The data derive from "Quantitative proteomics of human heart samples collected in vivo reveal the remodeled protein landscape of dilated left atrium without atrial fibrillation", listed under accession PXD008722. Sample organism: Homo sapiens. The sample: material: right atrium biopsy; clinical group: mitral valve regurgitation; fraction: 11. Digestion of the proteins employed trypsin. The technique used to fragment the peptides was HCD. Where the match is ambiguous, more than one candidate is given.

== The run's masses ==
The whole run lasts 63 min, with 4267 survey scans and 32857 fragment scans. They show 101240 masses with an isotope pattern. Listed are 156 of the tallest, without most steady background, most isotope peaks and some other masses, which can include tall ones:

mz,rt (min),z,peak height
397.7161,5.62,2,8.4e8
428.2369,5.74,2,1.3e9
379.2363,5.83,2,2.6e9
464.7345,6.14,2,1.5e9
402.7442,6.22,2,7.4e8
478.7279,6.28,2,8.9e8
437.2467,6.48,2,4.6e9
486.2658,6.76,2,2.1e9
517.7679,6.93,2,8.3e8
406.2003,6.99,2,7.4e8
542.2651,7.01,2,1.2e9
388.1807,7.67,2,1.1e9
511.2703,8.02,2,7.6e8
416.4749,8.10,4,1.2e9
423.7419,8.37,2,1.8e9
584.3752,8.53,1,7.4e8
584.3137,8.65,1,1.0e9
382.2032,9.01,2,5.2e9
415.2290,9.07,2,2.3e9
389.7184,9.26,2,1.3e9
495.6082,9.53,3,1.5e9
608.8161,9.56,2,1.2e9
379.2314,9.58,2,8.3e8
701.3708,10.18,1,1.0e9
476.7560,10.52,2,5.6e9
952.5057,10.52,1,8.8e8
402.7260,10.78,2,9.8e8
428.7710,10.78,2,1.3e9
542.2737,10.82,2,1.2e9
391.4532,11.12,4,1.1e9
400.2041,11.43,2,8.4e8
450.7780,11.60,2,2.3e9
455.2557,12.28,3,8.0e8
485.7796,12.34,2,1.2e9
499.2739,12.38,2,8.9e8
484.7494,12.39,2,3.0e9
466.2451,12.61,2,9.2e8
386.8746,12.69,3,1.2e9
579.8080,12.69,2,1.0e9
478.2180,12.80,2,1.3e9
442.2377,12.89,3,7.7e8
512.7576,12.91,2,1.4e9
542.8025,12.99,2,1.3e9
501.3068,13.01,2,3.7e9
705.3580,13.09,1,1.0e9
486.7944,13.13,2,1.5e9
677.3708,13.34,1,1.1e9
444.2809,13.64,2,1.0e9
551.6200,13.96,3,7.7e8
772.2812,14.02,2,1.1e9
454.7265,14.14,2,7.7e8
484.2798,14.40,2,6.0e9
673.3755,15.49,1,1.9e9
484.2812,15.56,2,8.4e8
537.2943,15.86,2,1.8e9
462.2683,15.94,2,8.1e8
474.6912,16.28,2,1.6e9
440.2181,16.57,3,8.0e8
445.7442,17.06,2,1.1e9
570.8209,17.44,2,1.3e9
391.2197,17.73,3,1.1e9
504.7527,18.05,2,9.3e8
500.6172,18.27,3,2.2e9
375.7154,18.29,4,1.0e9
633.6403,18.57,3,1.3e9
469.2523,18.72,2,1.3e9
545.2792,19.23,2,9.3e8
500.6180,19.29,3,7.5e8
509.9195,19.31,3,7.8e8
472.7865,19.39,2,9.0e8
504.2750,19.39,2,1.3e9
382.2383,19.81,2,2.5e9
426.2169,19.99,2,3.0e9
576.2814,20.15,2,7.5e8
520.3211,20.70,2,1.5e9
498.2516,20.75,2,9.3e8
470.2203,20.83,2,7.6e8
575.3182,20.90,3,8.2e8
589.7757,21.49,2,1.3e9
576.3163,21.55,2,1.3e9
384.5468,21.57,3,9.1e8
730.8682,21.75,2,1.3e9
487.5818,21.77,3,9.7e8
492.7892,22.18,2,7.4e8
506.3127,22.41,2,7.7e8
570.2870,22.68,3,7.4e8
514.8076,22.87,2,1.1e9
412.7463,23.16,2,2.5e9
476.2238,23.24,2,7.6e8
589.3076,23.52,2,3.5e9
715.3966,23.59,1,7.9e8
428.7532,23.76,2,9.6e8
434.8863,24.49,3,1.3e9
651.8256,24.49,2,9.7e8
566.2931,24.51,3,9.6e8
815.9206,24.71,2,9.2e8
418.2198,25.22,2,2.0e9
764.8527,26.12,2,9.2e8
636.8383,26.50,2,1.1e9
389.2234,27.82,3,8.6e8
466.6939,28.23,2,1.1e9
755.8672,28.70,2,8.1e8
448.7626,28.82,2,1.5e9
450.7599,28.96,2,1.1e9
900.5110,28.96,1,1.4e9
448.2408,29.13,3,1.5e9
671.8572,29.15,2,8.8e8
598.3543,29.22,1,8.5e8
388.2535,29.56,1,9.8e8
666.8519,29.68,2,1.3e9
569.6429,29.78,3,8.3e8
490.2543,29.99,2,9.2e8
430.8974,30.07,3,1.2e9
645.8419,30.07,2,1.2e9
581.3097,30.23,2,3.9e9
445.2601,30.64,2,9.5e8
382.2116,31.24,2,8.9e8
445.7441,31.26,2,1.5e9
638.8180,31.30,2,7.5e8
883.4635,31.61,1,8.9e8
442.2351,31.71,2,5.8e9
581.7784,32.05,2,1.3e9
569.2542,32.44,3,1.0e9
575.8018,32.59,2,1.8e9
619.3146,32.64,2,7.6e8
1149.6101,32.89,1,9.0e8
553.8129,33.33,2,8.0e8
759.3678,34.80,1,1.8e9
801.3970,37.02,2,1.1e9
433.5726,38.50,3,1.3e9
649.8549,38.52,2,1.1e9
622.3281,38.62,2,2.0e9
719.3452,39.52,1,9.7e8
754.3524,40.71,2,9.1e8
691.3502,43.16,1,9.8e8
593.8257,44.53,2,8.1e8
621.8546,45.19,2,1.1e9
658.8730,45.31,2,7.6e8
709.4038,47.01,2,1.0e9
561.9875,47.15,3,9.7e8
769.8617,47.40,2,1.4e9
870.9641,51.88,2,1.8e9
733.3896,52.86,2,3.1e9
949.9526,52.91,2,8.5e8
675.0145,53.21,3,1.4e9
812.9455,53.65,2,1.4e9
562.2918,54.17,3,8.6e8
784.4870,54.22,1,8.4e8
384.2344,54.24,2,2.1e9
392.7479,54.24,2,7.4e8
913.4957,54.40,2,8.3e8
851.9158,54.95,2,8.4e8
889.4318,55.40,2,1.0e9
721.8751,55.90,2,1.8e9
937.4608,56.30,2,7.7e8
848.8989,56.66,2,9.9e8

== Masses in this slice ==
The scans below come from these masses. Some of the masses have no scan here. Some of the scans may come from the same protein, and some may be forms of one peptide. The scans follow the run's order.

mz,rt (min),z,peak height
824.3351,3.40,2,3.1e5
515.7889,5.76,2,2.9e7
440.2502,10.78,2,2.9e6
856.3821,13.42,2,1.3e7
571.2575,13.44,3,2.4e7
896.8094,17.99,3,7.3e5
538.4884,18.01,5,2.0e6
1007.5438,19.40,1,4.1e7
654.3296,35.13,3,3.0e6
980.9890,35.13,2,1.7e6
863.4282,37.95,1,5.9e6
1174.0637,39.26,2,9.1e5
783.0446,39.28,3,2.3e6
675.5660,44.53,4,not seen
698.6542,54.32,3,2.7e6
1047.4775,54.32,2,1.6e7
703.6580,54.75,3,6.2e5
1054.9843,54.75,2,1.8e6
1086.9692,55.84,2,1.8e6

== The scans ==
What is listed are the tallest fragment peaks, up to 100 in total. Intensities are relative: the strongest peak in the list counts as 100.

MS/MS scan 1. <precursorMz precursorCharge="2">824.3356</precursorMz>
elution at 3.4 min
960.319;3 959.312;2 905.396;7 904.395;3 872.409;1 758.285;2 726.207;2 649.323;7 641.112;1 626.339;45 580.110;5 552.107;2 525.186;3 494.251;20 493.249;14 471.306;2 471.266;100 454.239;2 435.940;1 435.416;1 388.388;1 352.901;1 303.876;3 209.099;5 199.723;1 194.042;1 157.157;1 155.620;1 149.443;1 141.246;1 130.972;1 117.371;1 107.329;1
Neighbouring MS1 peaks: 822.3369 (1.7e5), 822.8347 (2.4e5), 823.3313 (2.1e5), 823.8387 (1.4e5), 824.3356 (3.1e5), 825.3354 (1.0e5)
Matched peaks: none made
Potential peptides: unknown

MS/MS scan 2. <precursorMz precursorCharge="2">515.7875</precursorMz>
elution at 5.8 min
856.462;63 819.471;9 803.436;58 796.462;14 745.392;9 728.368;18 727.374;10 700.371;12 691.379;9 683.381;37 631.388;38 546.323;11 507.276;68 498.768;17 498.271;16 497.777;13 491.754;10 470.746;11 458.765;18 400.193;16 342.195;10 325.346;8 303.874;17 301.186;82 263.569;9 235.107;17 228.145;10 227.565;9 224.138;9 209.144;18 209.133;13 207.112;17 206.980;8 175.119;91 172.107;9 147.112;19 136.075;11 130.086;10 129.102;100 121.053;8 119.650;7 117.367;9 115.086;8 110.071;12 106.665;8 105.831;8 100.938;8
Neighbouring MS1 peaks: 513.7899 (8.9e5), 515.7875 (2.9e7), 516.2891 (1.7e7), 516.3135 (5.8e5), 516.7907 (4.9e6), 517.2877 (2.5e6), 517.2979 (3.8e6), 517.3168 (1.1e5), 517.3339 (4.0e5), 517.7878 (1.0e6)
Matched peaks: none made
Potential peptides: none found

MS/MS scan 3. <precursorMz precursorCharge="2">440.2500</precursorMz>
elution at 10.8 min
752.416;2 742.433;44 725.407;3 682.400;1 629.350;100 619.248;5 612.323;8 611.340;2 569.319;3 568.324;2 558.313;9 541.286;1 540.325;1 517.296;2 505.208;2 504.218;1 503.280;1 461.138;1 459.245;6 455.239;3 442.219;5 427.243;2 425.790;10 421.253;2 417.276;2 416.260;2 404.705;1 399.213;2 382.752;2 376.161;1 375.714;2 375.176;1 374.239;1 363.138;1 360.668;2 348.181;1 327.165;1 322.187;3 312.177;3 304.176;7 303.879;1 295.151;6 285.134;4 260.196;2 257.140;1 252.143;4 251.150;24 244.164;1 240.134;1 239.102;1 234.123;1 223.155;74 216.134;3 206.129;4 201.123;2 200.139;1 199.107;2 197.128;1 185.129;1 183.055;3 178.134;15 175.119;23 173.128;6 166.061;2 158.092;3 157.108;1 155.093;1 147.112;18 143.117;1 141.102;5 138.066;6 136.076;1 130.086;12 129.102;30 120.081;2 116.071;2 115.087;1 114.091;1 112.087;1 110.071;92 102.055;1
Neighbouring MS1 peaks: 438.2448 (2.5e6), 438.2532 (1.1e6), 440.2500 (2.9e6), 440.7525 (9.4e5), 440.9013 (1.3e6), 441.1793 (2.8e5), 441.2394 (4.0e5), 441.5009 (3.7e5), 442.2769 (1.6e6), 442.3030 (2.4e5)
Matched peaks: {"immonium H": 110.071, "immonium R-NH3": 112.087, "immonium F": 120.081, "y1-H2O+": 157.108, "y1-NH3+": 158.092, "y1+": 175.119, "int IA": 185.129, "a2+": 223.155, "b2+": 251.150, "int FH-CO": 257.140, "int FH": 285.134, "y2-NH3+": 295.151, "b3-H2O+": 304.176, "y2+": 312.177, "b3+": 322.187, "b4+": 421.253, "y3-NH3+": 442.219, "int AVFH": 455.239, "y3+": 459.245, "a5+": 540.325, "y4-NH3+": 541.286, "y4+": 558.313, "b5+": 568.324, "y5-NH3+": 612.323, "y5+": 629.350, "y6-NH3+": 725.407, "y6+": 742.433}
Potential peptides:
  HIAVFHR, 99%

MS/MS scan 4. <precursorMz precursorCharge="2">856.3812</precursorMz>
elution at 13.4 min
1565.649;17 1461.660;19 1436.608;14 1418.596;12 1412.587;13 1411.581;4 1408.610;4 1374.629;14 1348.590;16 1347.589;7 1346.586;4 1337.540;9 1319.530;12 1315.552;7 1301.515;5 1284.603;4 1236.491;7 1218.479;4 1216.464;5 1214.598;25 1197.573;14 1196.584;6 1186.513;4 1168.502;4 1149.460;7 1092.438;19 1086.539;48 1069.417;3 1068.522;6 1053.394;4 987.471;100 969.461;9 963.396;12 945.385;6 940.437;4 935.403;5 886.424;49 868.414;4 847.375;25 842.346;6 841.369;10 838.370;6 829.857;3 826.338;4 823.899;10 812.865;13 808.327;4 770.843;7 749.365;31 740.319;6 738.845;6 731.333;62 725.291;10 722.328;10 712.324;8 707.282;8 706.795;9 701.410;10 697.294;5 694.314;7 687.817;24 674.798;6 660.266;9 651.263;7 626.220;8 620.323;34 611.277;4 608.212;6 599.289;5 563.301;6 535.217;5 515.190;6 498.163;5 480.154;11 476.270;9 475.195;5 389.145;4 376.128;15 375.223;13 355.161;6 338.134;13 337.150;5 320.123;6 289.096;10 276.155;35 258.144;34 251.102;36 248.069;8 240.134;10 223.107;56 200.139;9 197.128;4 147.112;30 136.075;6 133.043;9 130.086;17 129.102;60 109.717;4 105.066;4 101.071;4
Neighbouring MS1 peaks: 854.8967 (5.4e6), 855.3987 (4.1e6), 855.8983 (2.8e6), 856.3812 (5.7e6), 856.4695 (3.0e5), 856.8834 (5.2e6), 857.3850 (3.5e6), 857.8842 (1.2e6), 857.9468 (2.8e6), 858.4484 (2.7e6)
Matched peaks: {"immonium Q": 101.071, "y1-H2O+": 129.102, "y1-NH3+": 130.086, "immonium C(cam)": 133.043, "immonium Y": 136.075, "y1+": 147.112, "a2+": 223.107, "int SC(cam)": 248.069, "b2+": 251.102, "y2-H2O+": 258.144, "y2+": 276.155, "int C(cam)Q": 289.096, "b3-H2O+": 320.123, "b3+": 338.134, "y3+": 375.223, "int SC(cam)Q": 376.128, "int SC(cam)QV": 475.195, "y4+": 476.270, "b4-H2O+": 480.154, "b4+": 498.163, "y5+": 563.301, "y11-NH3++": 599.289, "b5-H2O+": 608.212, "y6+": 620.323, "b5+": 626.220, "b12-H2O++": 660.266, "y12++": 687.817, "a6+": 697.294, "b6-H2O+": 707.282, "y13-H2O++": 722.328, "b6+": 725.291, "y13++": 731.333, "y7+": 749.365, "b7-H2O+": 808.327, "y14++": 812.865, "b7+": 826.338, "prec-H2O++": 847.375, "y8-H2O+": 868.414, "y8+": 886.424, "a8+": 935.403, "b8-H2O+": 945.385, "b8+": 963.396, "y9-H2O+": 969.461, "y9+": 987.471, "y10-H2O+": 1068.522, "y10+": 1086.539, "b9+": 1092.438, "b10+": 1149.460, "y11-H2O+": 1196.584, "y11-NH3+": 1197.573, "y11+": 1214.598, "b11-H2O+": 1218.479, "b11+": 1236.491, "b12-H2O+": 1319.530, "b12+": 1337.540, "y12+": 1374.629, "a13+": 1408.610, "b13-H2O+": 1418.596, "b13+": 1436.608, "y13+": 1461.660, "b14+": 1565.649}
Potential peptides:
  SYSC(cam)QVTHEGSTVEK, 99%

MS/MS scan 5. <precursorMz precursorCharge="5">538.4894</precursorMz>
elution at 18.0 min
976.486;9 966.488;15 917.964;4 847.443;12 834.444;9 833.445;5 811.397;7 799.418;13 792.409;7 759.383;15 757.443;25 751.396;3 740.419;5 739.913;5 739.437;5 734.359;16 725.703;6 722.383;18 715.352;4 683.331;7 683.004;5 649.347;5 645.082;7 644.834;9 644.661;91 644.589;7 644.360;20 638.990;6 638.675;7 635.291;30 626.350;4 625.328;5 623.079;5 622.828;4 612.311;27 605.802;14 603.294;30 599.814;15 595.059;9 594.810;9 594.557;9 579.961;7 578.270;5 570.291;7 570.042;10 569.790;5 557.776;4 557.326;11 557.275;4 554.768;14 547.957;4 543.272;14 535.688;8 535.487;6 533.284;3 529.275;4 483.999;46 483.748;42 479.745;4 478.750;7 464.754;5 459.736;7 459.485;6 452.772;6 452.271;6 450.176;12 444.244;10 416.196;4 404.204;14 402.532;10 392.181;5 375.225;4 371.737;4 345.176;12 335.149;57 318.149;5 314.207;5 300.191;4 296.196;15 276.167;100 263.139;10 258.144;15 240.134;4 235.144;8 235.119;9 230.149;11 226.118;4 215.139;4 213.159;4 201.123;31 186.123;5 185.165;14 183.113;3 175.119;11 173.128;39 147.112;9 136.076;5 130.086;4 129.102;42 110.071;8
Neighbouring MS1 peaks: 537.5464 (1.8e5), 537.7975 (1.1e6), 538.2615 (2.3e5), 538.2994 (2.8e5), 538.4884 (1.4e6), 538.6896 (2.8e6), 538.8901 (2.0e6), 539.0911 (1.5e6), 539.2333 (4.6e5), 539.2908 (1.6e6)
Matched peaks: {"immonium H": 110.071, "a2+": 173.128, "y1+": 175.119, "b2-H2O+": 183.113, "int LV-CO": 185.165, "int GK": 186.123, "b2+": 201.123, "int LV": 213.159, "int TK": 230.149, "int PH": 235.119, "b3-H2O+": 296.196, "int SLV": 300.191, "b3+": 314.207, "y5++": 318.149, "y2+": 335.149, "int TKD": 345.176, "y10+++": 404.204, "int VTKD": 444.244, "y3+": 450.176, "y8-H2O++": 479.745, "y9++": 557.275, "y9++ M+1": 557.776, "y4+": 578.270, "y14+++": 579.961, "y10++": 605.802, "y15+++": 612.311, "int PHRPH": 625.328, "y5+": 635.291, "y16+++": 644.661, "y17+++": 683.004, "int PPHRPH": 722.383, "y18+++": 725.703, "y6+": 734.359, "b7-H2O+": 739.437, "b13++": 739.913, "b7-NH3+": 740.419, "b7+": 757.443, "y19+++": 759.383, "y20+++": 792.409, "y7+": 847.443, "y15++": 917.964, "y16++": 966.488, "y8+": 976.486}
Potential peptides:
  ISLVTKDPPHRPHPHELVGKDC(cam)R, 99%

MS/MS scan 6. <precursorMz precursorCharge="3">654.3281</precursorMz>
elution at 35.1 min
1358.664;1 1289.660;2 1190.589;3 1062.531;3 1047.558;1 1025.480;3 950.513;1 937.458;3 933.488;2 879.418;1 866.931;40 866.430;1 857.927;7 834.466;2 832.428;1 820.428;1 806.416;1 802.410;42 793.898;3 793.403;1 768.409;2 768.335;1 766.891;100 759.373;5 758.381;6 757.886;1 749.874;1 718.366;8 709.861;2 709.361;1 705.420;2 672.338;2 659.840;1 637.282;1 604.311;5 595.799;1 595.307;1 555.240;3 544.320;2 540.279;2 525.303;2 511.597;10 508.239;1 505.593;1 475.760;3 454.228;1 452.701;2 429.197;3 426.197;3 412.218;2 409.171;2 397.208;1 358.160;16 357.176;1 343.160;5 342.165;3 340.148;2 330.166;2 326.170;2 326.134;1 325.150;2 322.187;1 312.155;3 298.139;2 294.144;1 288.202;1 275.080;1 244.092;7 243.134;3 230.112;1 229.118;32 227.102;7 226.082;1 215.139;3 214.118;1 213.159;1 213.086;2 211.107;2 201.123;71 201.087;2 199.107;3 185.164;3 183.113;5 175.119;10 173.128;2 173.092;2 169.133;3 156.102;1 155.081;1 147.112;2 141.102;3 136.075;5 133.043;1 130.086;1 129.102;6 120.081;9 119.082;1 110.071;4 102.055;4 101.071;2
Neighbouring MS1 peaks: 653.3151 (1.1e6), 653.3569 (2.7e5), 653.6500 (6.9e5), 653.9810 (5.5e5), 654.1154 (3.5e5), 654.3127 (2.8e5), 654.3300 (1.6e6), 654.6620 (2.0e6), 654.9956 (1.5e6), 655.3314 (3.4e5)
Matched peaks: {"immonium Q": 101.071, "immonium E": 102.055, "immonium Y": 136.075, "int EA-CO": 173.092, "y1+": 175.119, "int PE-CO": 199.107, "int EA": 201.087, "a2+": 201.123, "b2-H2O+": 211.107, "int LE-CO": 215.139, "int PE": 227.102, "b2+": 229.118, "int LE": 243.134, "y2+": 288.202, "int EAP": 298.139, "int PEV": 326.170, "a3+": 330.166, "b3-H2O+": 340.148, "int EVQ": 357.176, "b3+": 358.160, "int APEV": 397.208, "b4+": 429.197, "int PEVQ": 454.228, "y7++": 475.760, "b5-H2O+": 508.239, "y8++": 540.279, "y4+": 544.320, "y9-H2O++": 595.307, "y9-NH3++": 595.799, "y9++": 604.311, "b6-H2O+": 637.282, "y11-H2O++": 709.361, "y11-H2O++ M+1": 709.861, "y11++": 718.366, "y12-H2O++": 757.886, "y12-NH3++": 758.381, "y12++": 766.891, "y13-H2O++": 793.403, "y13-NH3++": 793.898, "y13++": 802.410, "y14-H2O++": 857.927, "y14++": 866.931, "y7-NH3+": 933.488, "y7+": 950.513, "y8-NH3+": 1062.531, "y9-NH3+": 1190.589, "y10-NH3+": 1289.660}
Potential peptides:
  DLEAPEVQESYRQQLR, 99%

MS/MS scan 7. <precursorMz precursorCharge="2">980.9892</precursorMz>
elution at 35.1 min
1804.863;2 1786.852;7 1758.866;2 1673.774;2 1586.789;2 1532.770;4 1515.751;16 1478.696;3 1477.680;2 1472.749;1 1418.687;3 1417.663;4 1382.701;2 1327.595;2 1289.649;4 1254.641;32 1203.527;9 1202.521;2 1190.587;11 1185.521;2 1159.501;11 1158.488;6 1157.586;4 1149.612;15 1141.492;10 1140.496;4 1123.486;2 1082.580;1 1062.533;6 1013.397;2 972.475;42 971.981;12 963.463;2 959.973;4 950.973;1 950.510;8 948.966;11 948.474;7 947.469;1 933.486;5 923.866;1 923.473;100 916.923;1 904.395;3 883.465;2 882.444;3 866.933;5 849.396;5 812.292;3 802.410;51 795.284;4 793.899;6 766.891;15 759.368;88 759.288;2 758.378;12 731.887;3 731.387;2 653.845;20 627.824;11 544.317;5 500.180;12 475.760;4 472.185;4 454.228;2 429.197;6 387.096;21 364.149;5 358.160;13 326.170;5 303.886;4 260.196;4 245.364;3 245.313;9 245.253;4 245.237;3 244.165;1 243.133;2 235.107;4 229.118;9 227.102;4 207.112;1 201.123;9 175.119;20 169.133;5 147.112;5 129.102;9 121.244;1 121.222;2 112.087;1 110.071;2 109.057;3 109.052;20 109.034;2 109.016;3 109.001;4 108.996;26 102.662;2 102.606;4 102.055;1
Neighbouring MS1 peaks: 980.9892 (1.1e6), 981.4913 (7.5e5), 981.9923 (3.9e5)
The same neutral mass as scan 6, in a different charge state and at about the same time. Shared peaks include scan 6's b3+, b4+, y1+, y4+, y7+, y12++, y13++ and y14++.
Matched peaks: {"immonium E": 102.055, "immonium R-NH3": 112.087, "y1+": 175.119, "a2+": 201.123, "int PE": 227.102, "b2+": 229.118, "int LE": 243.133, "int PEV": 326.170, "b3+": 358.160, "b4+": 429.197, "int PEVQ": 454.228, "y4+": 544.317, "y10++": 653.845, "y12-NH3++": 758.378, "y12++": 766.891, "y13-NH3++": 793.899, "y13++": 802.410, "y14++": 866.933, "y15++": 923.473, "y7-NH3+": 933.486, "y7+": 950.510, "prec-H2O++": 971.981, "prec-NH3++": 972.475, "y8-NH3+": 1062.533, "y9-NH3+": 1190.587, "y10-NH3+": 1289.649, "b12+": 1417.663, "y11-NH3+": 1418.687, "y12-NH3+": 1515.751, "y12+": 1532.770, "y13-NH3+": 1586.789, "b14+": 1673.774, "a15+": 1758.866, "b15+": 1786.852}
Potential peptides:
  DLEAPEVQESYRQQLR, 99%

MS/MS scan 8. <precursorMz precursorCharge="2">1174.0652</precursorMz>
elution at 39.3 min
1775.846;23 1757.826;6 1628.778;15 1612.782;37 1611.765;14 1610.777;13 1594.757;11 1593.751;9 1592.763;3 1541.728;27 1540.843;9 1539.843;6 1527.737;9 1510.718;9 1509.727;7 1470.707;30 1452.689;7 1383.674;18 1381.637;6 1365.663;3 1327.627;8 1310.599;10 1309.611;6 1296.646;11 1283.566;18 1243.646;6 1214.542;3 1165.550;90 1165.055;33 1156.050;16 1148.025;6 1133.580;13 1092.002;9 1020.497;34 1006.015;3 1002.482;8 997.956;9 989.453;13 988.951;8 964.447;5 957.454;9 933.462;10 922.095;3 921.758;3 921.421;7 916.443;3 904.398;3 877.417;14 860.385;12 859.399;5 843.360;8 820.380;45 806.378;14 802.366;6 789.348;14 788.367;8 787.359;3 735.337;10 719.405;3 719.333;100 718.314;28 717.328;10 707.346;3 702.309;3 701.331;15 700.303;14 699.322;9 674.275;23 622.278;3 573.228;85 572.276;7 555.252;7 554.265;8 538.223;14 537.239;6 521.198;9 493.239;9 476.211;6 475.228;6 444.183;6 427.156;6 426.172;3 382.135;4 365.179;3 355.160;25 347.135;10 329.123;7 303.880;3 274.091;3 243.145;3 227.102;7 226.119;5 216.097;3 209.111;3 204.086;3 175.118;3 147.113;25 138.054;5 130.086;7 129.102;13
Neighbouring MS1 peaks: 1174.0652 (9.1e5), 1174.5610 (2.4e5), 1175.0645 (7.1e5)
Matched peaks: {"y1-H2O+": 129.102, "y1-NH3+": 130.086, "y1+": 147.113, "b2+": 216.097, "int PE": 227.102, "int NK": 243.145, "int QW(diox)": 347.135, "int PEQ": 355.160, "y2+": 365.179, "b4-H2O+": 426.172, "b4-NH3+": 427.156, "b4+": 444.183, "y3-H2O+": 475.228, "y3-NH3+": 476.211, "y3+": 493.239, "b5-H2O+": 554.265, "b5-NH3+": 555.252, "b5+": 572.276, "int PEQW(diox)": 573.228, "y4+": 622.278, "b13-NH3++": 699.322, "y5-H2O+": 701.331, "y5-NH3+": 702.309, "a6+": 707.346, "b6-H2O+": 717.328, "b6-NH3+": 718.314, "y5+": 719.333, "b6+": 735.337, "b7-H2O+": 788.367, "b7-NH3+": 789.348, "y6-H2O+": 802.366, "b7+": 806.378, "y6+": 820.380, "b8-H2O+": 859.399, "b8-NH3+": 860.385, "b8+": 877.417, "y7-NH3+": 916.443, "y7+": 933.462, "b9+": 964.447, "y8-H2O+": 1002.482, "y8+": 1020.497, "b19-H2O++": 1092.002, "y9+": 1133.580, "prec-H2O++": 1165.055, "prec-NH3++": 1165.550, "b11+": 1214.542, "y10+": 1296.646, "b12-H2O+": 1309.611, "b12-NH3+": 1310.599, "b12+": 1327.627, "y11-H2O+": 1365.663, "y11+": 1383.674, "y12-H2O+": 1452.689, "y12+": 1470.707, "b14-H2O+": 1509.727, "b14-NH3+": 1510.718, "b14+": 1527.737, "y13+": 1541.728, "y14-H2O+": 1594.757, "b15-H2O+": 1610.777, "b15-NH3+": 1611.765, "y14+": 1612.782, "b15+": 1628.778, "y15-H2O+": 1757.826, "y15+": 1775.846}
Potential peptides:
  QSNNKYAASSYLSLTPEQW(diox)K, 90%

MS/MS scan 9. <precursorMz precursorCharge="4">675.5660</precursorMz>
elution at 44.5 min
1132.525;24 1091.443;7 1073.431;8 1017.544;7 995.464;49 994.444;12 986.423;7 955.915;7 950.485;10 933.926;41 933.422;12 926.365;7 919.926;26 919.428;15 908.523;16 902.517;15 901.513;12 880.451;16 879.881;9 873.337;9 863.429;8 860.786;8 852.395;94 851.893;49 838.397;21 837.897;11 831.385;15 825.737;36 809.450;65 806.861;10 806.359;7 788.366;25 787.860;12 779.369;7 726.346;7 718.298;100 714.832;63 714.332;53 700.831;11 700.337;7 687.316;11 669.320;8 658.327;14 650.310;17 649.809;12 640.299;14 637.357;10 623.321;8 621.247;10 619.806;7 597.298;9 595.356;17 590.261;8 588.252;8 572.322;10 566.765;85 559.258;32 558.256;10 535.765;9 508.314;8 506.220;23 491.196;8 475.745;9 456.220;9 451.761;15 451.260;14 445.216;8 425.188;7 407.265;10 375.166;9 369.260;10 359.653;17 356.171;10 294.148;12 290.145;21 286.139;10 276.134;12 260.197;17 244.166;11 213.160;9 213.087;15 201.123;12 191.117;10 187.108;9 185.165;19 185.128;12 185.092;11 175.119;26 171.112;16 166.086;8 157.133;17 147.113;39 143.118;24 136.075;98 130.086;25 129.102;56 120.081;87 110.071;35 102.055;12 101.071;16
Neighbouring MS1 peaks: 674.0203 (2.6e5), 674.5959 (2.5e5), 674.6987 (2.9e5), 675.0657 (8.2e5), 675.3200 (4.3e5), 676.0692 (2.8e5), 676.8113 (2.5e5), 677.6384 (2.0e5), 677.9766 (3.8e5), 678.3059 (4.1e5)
Matched peaks: {"immonium Q": 101.071, "immonium E": 102.055, "immonium F": 120.081, "immonium Y": 136.075, "y1+": 175.119, "y2+": 290.145, "y6++": 359.653, "b4+": 456.220, "y4+": 506.220, "b9++": 535.765, "y5+": 621.247, "b11++": 649.809, "b11++ M+1": 650.310, "b12++": 714.332, "b12++ M+1": 714.832, "y6+": 718.298, "b13++": 787.860, "b13++ M+1": 788.366, "y7+": 831.385, "b14++": 851.893, "b14++ M+1": 852.395, "b15++": 933.422, "b15++ M+1": 933.926, "y8+": 994.444}
Potential peptides:
  RPSDRELSEPMEFQYLPDTDDR picked at isotope +3, 99%

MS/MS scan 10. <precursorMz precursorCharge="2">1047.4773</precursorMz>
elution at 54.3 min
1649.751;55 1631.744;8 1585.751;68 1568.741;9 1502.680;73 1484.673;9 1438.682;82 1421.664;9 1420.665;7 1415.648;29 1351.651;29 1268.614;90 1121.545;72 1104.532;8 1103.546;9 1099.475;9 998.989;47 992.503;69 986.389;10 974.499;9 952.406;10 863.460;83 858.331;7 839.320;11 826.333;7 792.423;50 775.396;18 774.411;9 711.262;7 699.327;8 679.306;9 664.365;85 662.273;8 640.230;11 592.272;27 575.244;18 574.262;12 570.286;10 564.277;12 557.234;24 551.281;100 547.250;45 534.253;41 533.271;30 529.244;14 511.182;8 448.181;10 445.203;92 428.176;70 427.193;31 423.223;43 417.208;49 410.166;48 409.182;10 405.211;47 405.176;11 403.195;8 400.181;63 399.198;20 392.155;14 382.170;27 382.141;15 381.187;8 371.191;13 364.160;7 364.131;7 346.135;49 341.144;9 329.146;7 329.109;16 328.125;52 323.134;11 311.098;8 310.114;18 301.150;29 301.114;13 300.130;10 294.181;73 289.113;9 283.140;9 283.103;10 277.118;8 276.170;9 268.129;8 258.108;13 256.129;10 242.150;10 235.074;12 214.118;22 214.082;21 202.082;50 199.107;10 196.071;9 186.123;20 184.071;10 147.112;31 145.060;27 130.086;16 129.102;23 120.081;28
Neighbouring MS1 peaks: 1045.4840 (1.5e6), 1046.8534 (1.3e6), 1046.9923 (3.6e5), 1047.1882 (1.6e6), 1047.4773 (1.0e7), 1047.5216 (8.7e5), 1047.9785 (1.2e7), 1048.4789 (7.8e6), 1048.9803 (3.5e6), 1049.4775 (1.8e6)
Matched peaks: {"immonium F": 120.081, "y1-H2O+": 129.102, "y1-NH3+": 130.086, "b2+": 145.060, "y1+": 147.112, "int SN-H2O": 184.071, "int NV-CO": 186.123, "int SN": 202.082, "b3-H2O+": 214.082, "int NV": 214.118, "int SM(ox)": 235.074, "int QI": 242.150, "int QE": 258.108, "y2-H2O+": 276.170, "int FE": 277.118, "int SNV-H2O": 283.140, "int SSN": 289.113, "y2+": 294.181, "int SNV": 301.150, "b4-H2O+": 328.125, "b4-NH3+": 329.109, "int Q(deam)AQ": 329.146, "b4+": 346.135, "int FSM(ox)-H2O": 364.131, "int IQE": 371.191, "int FSM(ox)": 382.141, "int QEF": 405.176, "y3-H2O+": 405.211, "a5+": 417.208, "y3+": 423.223, "b5-H2O+": 427.193, "b5-NH3+": 428.176, "b5+": 445.203, "int SM(ox)FE": 511.182, "y4-H2O+": 533.271, "y4-NH3+": 534.253, "y4+": 551.281, "a6+": 564.277, "b6-H2O+": 574.262, "b6-NH3+": 575.244, "b6+": 592.272, "b7-NH3+": 662.273, "y5+": 664.365, "b7+": 679.306, "y11-H2O++": 699.327, "y6-H2O+": 774.411, "y6-NH3+": 775.396, "y6+": 792.423, "b8+": 826.333, "y7+": 863.460, "y8-H2O+": 974.499, "y8+": 992.503, "y9+": 1121.545, "y10+": 1268.614, "y11-CH4SO+": 1351.651, "y11+": 1415.648, "y12-CH4SO+": 1438.682, "y12-H2O+": 1484.673, "y12+": 1502.680, "y13-CH4SO+": 1585.751, "y13-H2O+": 1631.744, "y13+": 1649.751}
Potential peptides:
  GSSNVFSM(ox)FEQ(deam)AQIQEFK, 99%

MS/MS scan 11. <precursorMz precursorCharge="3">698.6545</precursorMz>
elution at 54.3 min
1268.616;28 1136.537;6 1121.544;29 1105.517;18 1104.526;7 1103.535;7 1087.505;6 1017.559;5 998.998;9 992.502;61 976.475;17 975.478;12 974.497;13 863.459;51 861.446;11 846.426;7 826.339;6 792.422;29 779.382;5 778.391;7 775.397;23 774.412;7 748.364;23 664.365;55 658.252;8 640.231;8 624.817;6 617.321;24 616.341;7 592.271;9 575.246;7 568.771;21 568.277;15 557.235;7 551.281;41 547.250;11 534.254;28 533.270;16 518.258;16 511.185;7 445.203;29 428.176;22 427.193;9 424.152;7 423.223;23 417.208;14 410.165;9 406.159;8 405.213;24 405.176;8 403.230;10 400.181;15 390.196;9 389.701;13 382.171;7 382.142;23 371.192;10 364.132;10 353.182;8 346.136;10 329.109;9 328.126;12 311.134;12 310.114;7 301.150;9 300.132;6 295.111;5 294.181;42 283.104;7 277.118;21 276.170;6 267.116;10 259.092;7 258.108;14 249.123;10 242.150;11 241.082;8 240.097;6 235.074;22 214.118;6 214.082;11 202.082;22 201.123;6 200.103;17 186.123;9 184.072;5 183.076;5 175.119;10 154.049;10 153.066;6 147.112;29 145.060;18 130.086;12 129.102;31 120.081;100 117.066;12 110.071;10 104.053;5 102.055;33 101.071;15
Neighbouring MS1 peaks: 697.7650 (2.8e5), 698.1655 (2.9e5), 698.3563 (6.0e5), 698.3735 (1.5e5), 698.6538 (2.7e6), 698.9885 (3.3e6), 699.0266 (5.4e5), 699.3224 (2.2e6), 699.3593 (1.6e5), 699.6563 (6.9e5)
The same neutral mass as scan 10, in a different charge state and at about the same time. Shared peaks include that scan's y3+, y4+, y5+, y6+, y7+, y8+, y9+ and y10+.
Matched peaks: {"immonium Q": 101.071, "immonium E": 102.055, "immonium M": 104.053, "a2+": 117.066, "immonium F": 120.081, "y1-H2O+": 129.102, "y1-NH3+": 130.086, "b2+": 145.060, "y1+": 147.112, "int SN-H2O": 184.072, "int NV-CO": 186.123, "int AQ": 200.103, "int SN": 202.082, "b3-H2O+": 214.082, "int NV": 214.118, "int SM(ox)": 235.074, "int QE-H2O": 240.097, "int EQ(deam)-H2O": 241.082, "int QI": 242.150, "int FE-CO": 249.123, "int QE": 258.108, "int EQ(deam)": 259.092, "int M(ox)F-CO": 267.116, "y2-H2O+": 276.170, "int FE": 277.118, "y2+": 294.181, "int M(ox)F": 295.111, "int SNV": 301.150, "b4-H2O+": 328.126, "b4-NH3+": 329.109, "b4+": 346.136, "int IQE-H2O": 353.182, "int FSM(ox)-H2O": 364.132, "int IQE": 371.192, "int FSM(ox)": 382.142, "int QEF": 405.176, "y3-H2O+": 405.213, "int FEQ(deam)": 406.159, "a5+": 417.208, "y3+": 423.223, "int M(ox)FE": 424.152, "b5-H2O+": 427.193, "b5-NH3+": 428.176, "b5+": 445.203, "int SM(ox)FE": 511.185, "int IQEF": 518.258, "y4-H2O+": 533.270, "y4-NH3+": 534.254, "y4+": 551.281, "b6-NH3+": 575.246, "b6+": 592.271, "y5+": 664.365, "y6-H2O+": 774.412, "y6-NH3+": 775.397, "y6+": 792.422, "b8+": 826.339, "y7-NH3+": 846.426, "y7+": 863.459, "y8-H2O+": 974.497, "y8-NH3+": 975.478, "y8+": 992.502, "y9-H2O+": 1103.535, "y9-NH3+": 1104.526, "y9+": 1121.544, "y10+": 1268.616}
Potential peptides:
  GSSNVFSM(ox)FEQ(deam)AQIQEFK, 99%

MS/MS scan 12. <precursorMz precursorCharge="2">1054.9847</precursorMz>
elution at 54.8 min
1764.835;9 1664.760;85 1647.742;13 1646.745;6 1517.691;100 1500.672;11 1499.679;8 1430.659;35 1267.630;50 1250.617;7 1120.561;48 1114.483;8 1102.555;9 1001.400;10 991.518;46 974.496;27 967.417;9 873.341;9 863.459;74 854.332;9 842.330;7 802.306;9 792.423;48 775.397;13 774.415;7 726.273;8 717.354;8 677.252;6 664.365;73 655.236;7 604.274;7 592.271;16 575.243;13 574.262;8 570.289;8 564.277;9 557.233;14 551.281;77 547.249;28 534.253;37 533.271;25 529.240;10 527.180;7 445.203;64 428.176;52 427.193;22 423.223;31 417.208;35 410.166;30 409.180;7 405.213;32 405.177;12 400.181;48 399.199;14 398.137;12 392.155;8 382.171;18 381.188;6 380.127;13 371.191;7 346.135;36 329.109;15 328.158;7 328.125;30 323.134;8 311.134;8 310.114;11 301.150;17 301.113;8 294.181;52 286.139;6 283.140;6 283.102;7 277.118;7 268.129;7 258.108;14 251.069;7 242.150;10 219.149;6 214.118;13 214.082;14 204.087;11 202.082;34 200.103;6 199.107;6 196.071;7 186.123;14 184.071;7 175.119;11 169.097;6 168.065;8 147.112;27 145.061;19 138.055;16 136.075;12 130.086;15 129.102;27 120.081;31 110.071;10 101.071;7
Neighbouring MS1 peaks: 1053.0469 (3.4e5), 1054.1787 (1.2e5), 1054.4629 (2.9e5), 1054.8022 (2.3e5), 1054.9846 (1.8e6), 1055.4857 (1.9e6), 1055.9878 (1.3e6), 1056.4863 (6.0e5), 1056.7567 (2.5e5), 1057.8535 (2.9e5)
Relative to scan 11, this peptide measures about 15.01 Da heavier. Recurring here: that scan's b6+, y1+, y2+, y3+, y4+, y5+, y6+ and y7+.
Matched peaks: {"immonium Q": 101.071, "immonium F": 120.081, "y1-H2O+": 129.102, "y1-NH3+": 130.086, "b2+": 145.061, "y1+": 147.112, "int SN-H2O": 184.071, "int NV-CO": 186.123, "int QA": 200.103, "int SN": 202.082, "b3-H2O+": 214.082, "int NV": 214.118, "int QI": 242.150, "int SM(diox)": 251.069, "int EQ": 258.108, "int FE": 277.118, "int SNV-H2O": 283.140, "y2+": 294.181, "int SNV": 301.150, "b4-H2O+": 328.125, "int QAQ": 328.158, "b4-NH3+": 329.109, "b4+": 346.135, "int IQE": 371.191, "int FSM(diox)-H2O": 380.127, "int FSM(diox)": 398.137, "int FEQ": 405.177, "y3-H2O+": 405.213, "a5+": 417.208, "y3+": 423.223, "b5-H2O+": 427.193, "b5-NH3+": 428.176, "b5+": 445.203, "int SM(diox)FE": 527.180, "y4-H2O+": 533.271, "y4-NH3+": 534.253, "y4+": 551.281, "a6+": 564.277, "b6-H2O+": 574.262, "b6-NH3+": 575.243, "b6+": 592.271, "y5+": 664.365, "y6-H2O+": 774.415, "y6-NH3+": 775.397, "y6+": 792.423, "b8+": 842.330, "y7+": 863.459, "y8-NH3+": 974.496, "y8+": 991.518, "y9-H2O+": 1102.555, "y9+": 1120.561, "y10+": 1267.630, "y11+": 1430.659, "y12-H2O+": 1499.679, "y12-NH3+": 1500.672, "y12+": 1517.691, "y13-H2O+": 1646.745, "y13-NH3+": 1647.742, "y13+": 1664.760}
Potential peptides:
  GSSNVFSM(diox)FEQAQIQEFK, 90%

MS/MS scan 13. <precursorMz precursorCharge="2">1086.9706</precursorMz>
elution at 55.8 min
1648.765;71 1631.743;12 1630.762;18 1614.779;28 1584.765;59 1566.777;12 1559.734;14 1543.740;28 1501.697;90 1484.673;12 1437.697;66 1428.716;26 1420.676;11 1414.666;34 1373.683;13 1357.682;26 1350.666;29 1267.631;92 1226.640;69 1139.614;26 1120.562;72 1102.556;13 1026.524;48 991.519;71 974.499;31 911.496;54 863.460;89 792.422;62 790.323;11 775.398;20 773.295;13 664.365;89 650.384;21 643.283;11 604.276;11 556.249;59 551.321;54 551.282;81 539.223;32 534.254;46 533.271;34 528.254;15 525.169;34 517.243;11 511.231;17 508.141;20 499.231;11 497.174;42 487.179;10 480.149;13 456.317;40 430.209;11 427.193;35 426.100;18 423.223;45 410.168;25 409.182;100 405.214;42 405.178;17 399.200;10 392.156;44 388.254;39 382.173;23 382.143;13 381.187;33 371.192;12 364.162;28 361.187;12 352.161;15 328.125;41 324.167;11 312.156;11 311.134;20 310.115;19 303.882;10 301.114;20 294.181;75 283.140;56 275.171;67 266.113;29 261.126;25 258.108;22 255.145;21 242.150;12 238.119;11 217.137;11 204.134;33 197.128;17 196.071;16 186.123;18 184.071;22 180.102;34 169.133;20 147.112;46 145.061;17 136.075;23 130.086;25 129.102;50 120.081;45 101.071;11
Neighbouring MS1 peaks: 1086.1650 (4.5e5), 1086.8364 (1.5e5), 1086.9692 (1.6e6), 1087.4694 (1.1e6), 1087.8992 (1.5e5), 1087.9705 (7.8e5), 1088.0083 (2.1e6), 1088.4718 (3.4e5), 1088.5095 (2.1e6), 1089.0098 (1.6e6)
Compared with scan 11, this peptide measures about 78.98 Da heavier. The peaks in common include scan 11's b2+, y1+, y2+, y3+, y4+, y5+, y6+ and y7+.
Matched peaks: {"immonium Q": 101.071, "immonium F": 120.081, "y1-H2O+": 129.102, "y1-NH3+": 130.086, "b2+": 145.061, "y1+": 147.112, "int QI": 242.150, "int EQ": 258.108, "y2+": 294.181, "b4-H3PO4+": 328.125, "int NVF": 361.187, "int IQE": 371.192, "int FSM(ox)": 382.143, "int FEQ": 405.178, "y3-H2O+": 405.214, "y3+": 423.223, "b4+": 426.100, "b5-H3PO4+": 427.193, "a5+": 497.174, "b5-NH3+": 508.141, "b5+": 525.169, "y4-H2O+": 533.271, "y4-NH3+": 534.254, "y4+": 551.282, "y5+": 664.365, "y6-NH3+": 775.398, "y6+": 792.422, "y7+": 863.460, "y8-NH3+": 974.499, "y8+": 991.519, "y9-H2O+": 1102.556, "y9+": 1120.562, "y10+": 1267.631, "y11-CH4SO+": 1350.666, "y11+": 1414.666, "y12-CH4SO+": 1437.697, "y12-NH3+": 1484.673, "y12+": 1501.697, "y13-CH4SO+": 1584.765, "y13-H2O+": 1630.762, "y13-NH3+": 1631.743, "y13+": 1648.765}
Potential peptides:
  GSS(ph)NVFSM(ox)FEQAQIQEFK, 85%
  GS(ph)SNVFSM(ox)FEQAQIQEFK, 10%
The peaks do not settle the modification site.

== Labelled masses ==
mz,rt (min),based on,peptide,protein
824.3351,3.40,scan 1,no label,-
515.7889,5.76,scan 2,no label,-
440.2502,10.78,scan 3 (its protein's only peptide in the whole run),HIAVFHR,MOCS2 (rests on one peptide)
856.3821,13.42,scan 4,SYSC(cam)QVTHEGSTVEK,Immunoglobulin lambda-1 light chain (P0DOX8) (or a close relative)
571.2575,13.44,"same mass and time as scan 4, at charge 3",SYSC(cam)QVTHEGSTVEK,Immunoglobulin lambda-1 light chain (P0DOX8) (or a close relative)
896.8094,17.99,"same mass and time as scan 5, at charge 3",ISLVTKDPPHRPHPHELVGKDC(cam)R,RELA
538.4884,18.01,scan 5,ISLVTKDPPHRPHPHELVGKDC(cam)R,RELA
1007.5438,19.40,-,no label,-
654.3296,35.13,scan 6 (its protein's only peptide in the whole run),DLEAPEVQESYRQQLR,BAG6 (rests on one peptide)
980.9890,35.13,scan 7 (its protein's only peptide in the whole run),DLEAPEVQESYRQQLR,BAG6 (rests on one peptide)
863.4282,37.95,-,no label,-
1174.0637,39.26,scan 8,QSNNKYAASSYLSLTPEQW(diox)K,Immunoglobulin lambda-1 light chain (P0DOX8) (or a close relative)
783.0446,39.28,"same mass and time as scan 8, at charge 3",QSNNKYAASSYLSLTPEQW(diox)K,Immunoglobulin lambda-1 light chain (P0DOX8) (or a close relative)
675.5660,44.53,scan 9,RPSDRELSEPMEFQYLPDTDDR picked at isotope +3,RELA
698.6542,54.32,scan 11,GSSNVFSM(ox)FEQ(deam)AQIQEFK,MYL7
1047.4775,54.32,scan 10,GSSNVFSM(ox)FEQ(deam)AQIQEFK,MYL7
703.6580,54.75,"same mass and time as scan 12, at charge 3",GSSNVFSM(diox)FEQAQIQEFK,MYL7
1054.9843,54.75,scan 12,GSSNVFSM(diox)FEQAQIQEFK,MYL7
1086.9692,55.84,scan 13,GSS(ph)NVFSM(ox)FEQAQIQEFK (site uncertain),MYL7

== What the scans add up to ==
- Scans 4 and 8: 2 peptides of Immunoglobulin lambda-1 light chain (P0DOX8). These scans cover residues 171-190 and 194-208 of its 216 residues. Each could also come from a close relative.
- Scans 5 and 9: 2 peptides of Transcription factor p65 (RELA, Q04206). These scans cover residues 74-96 and 274-295 of its 551 residues.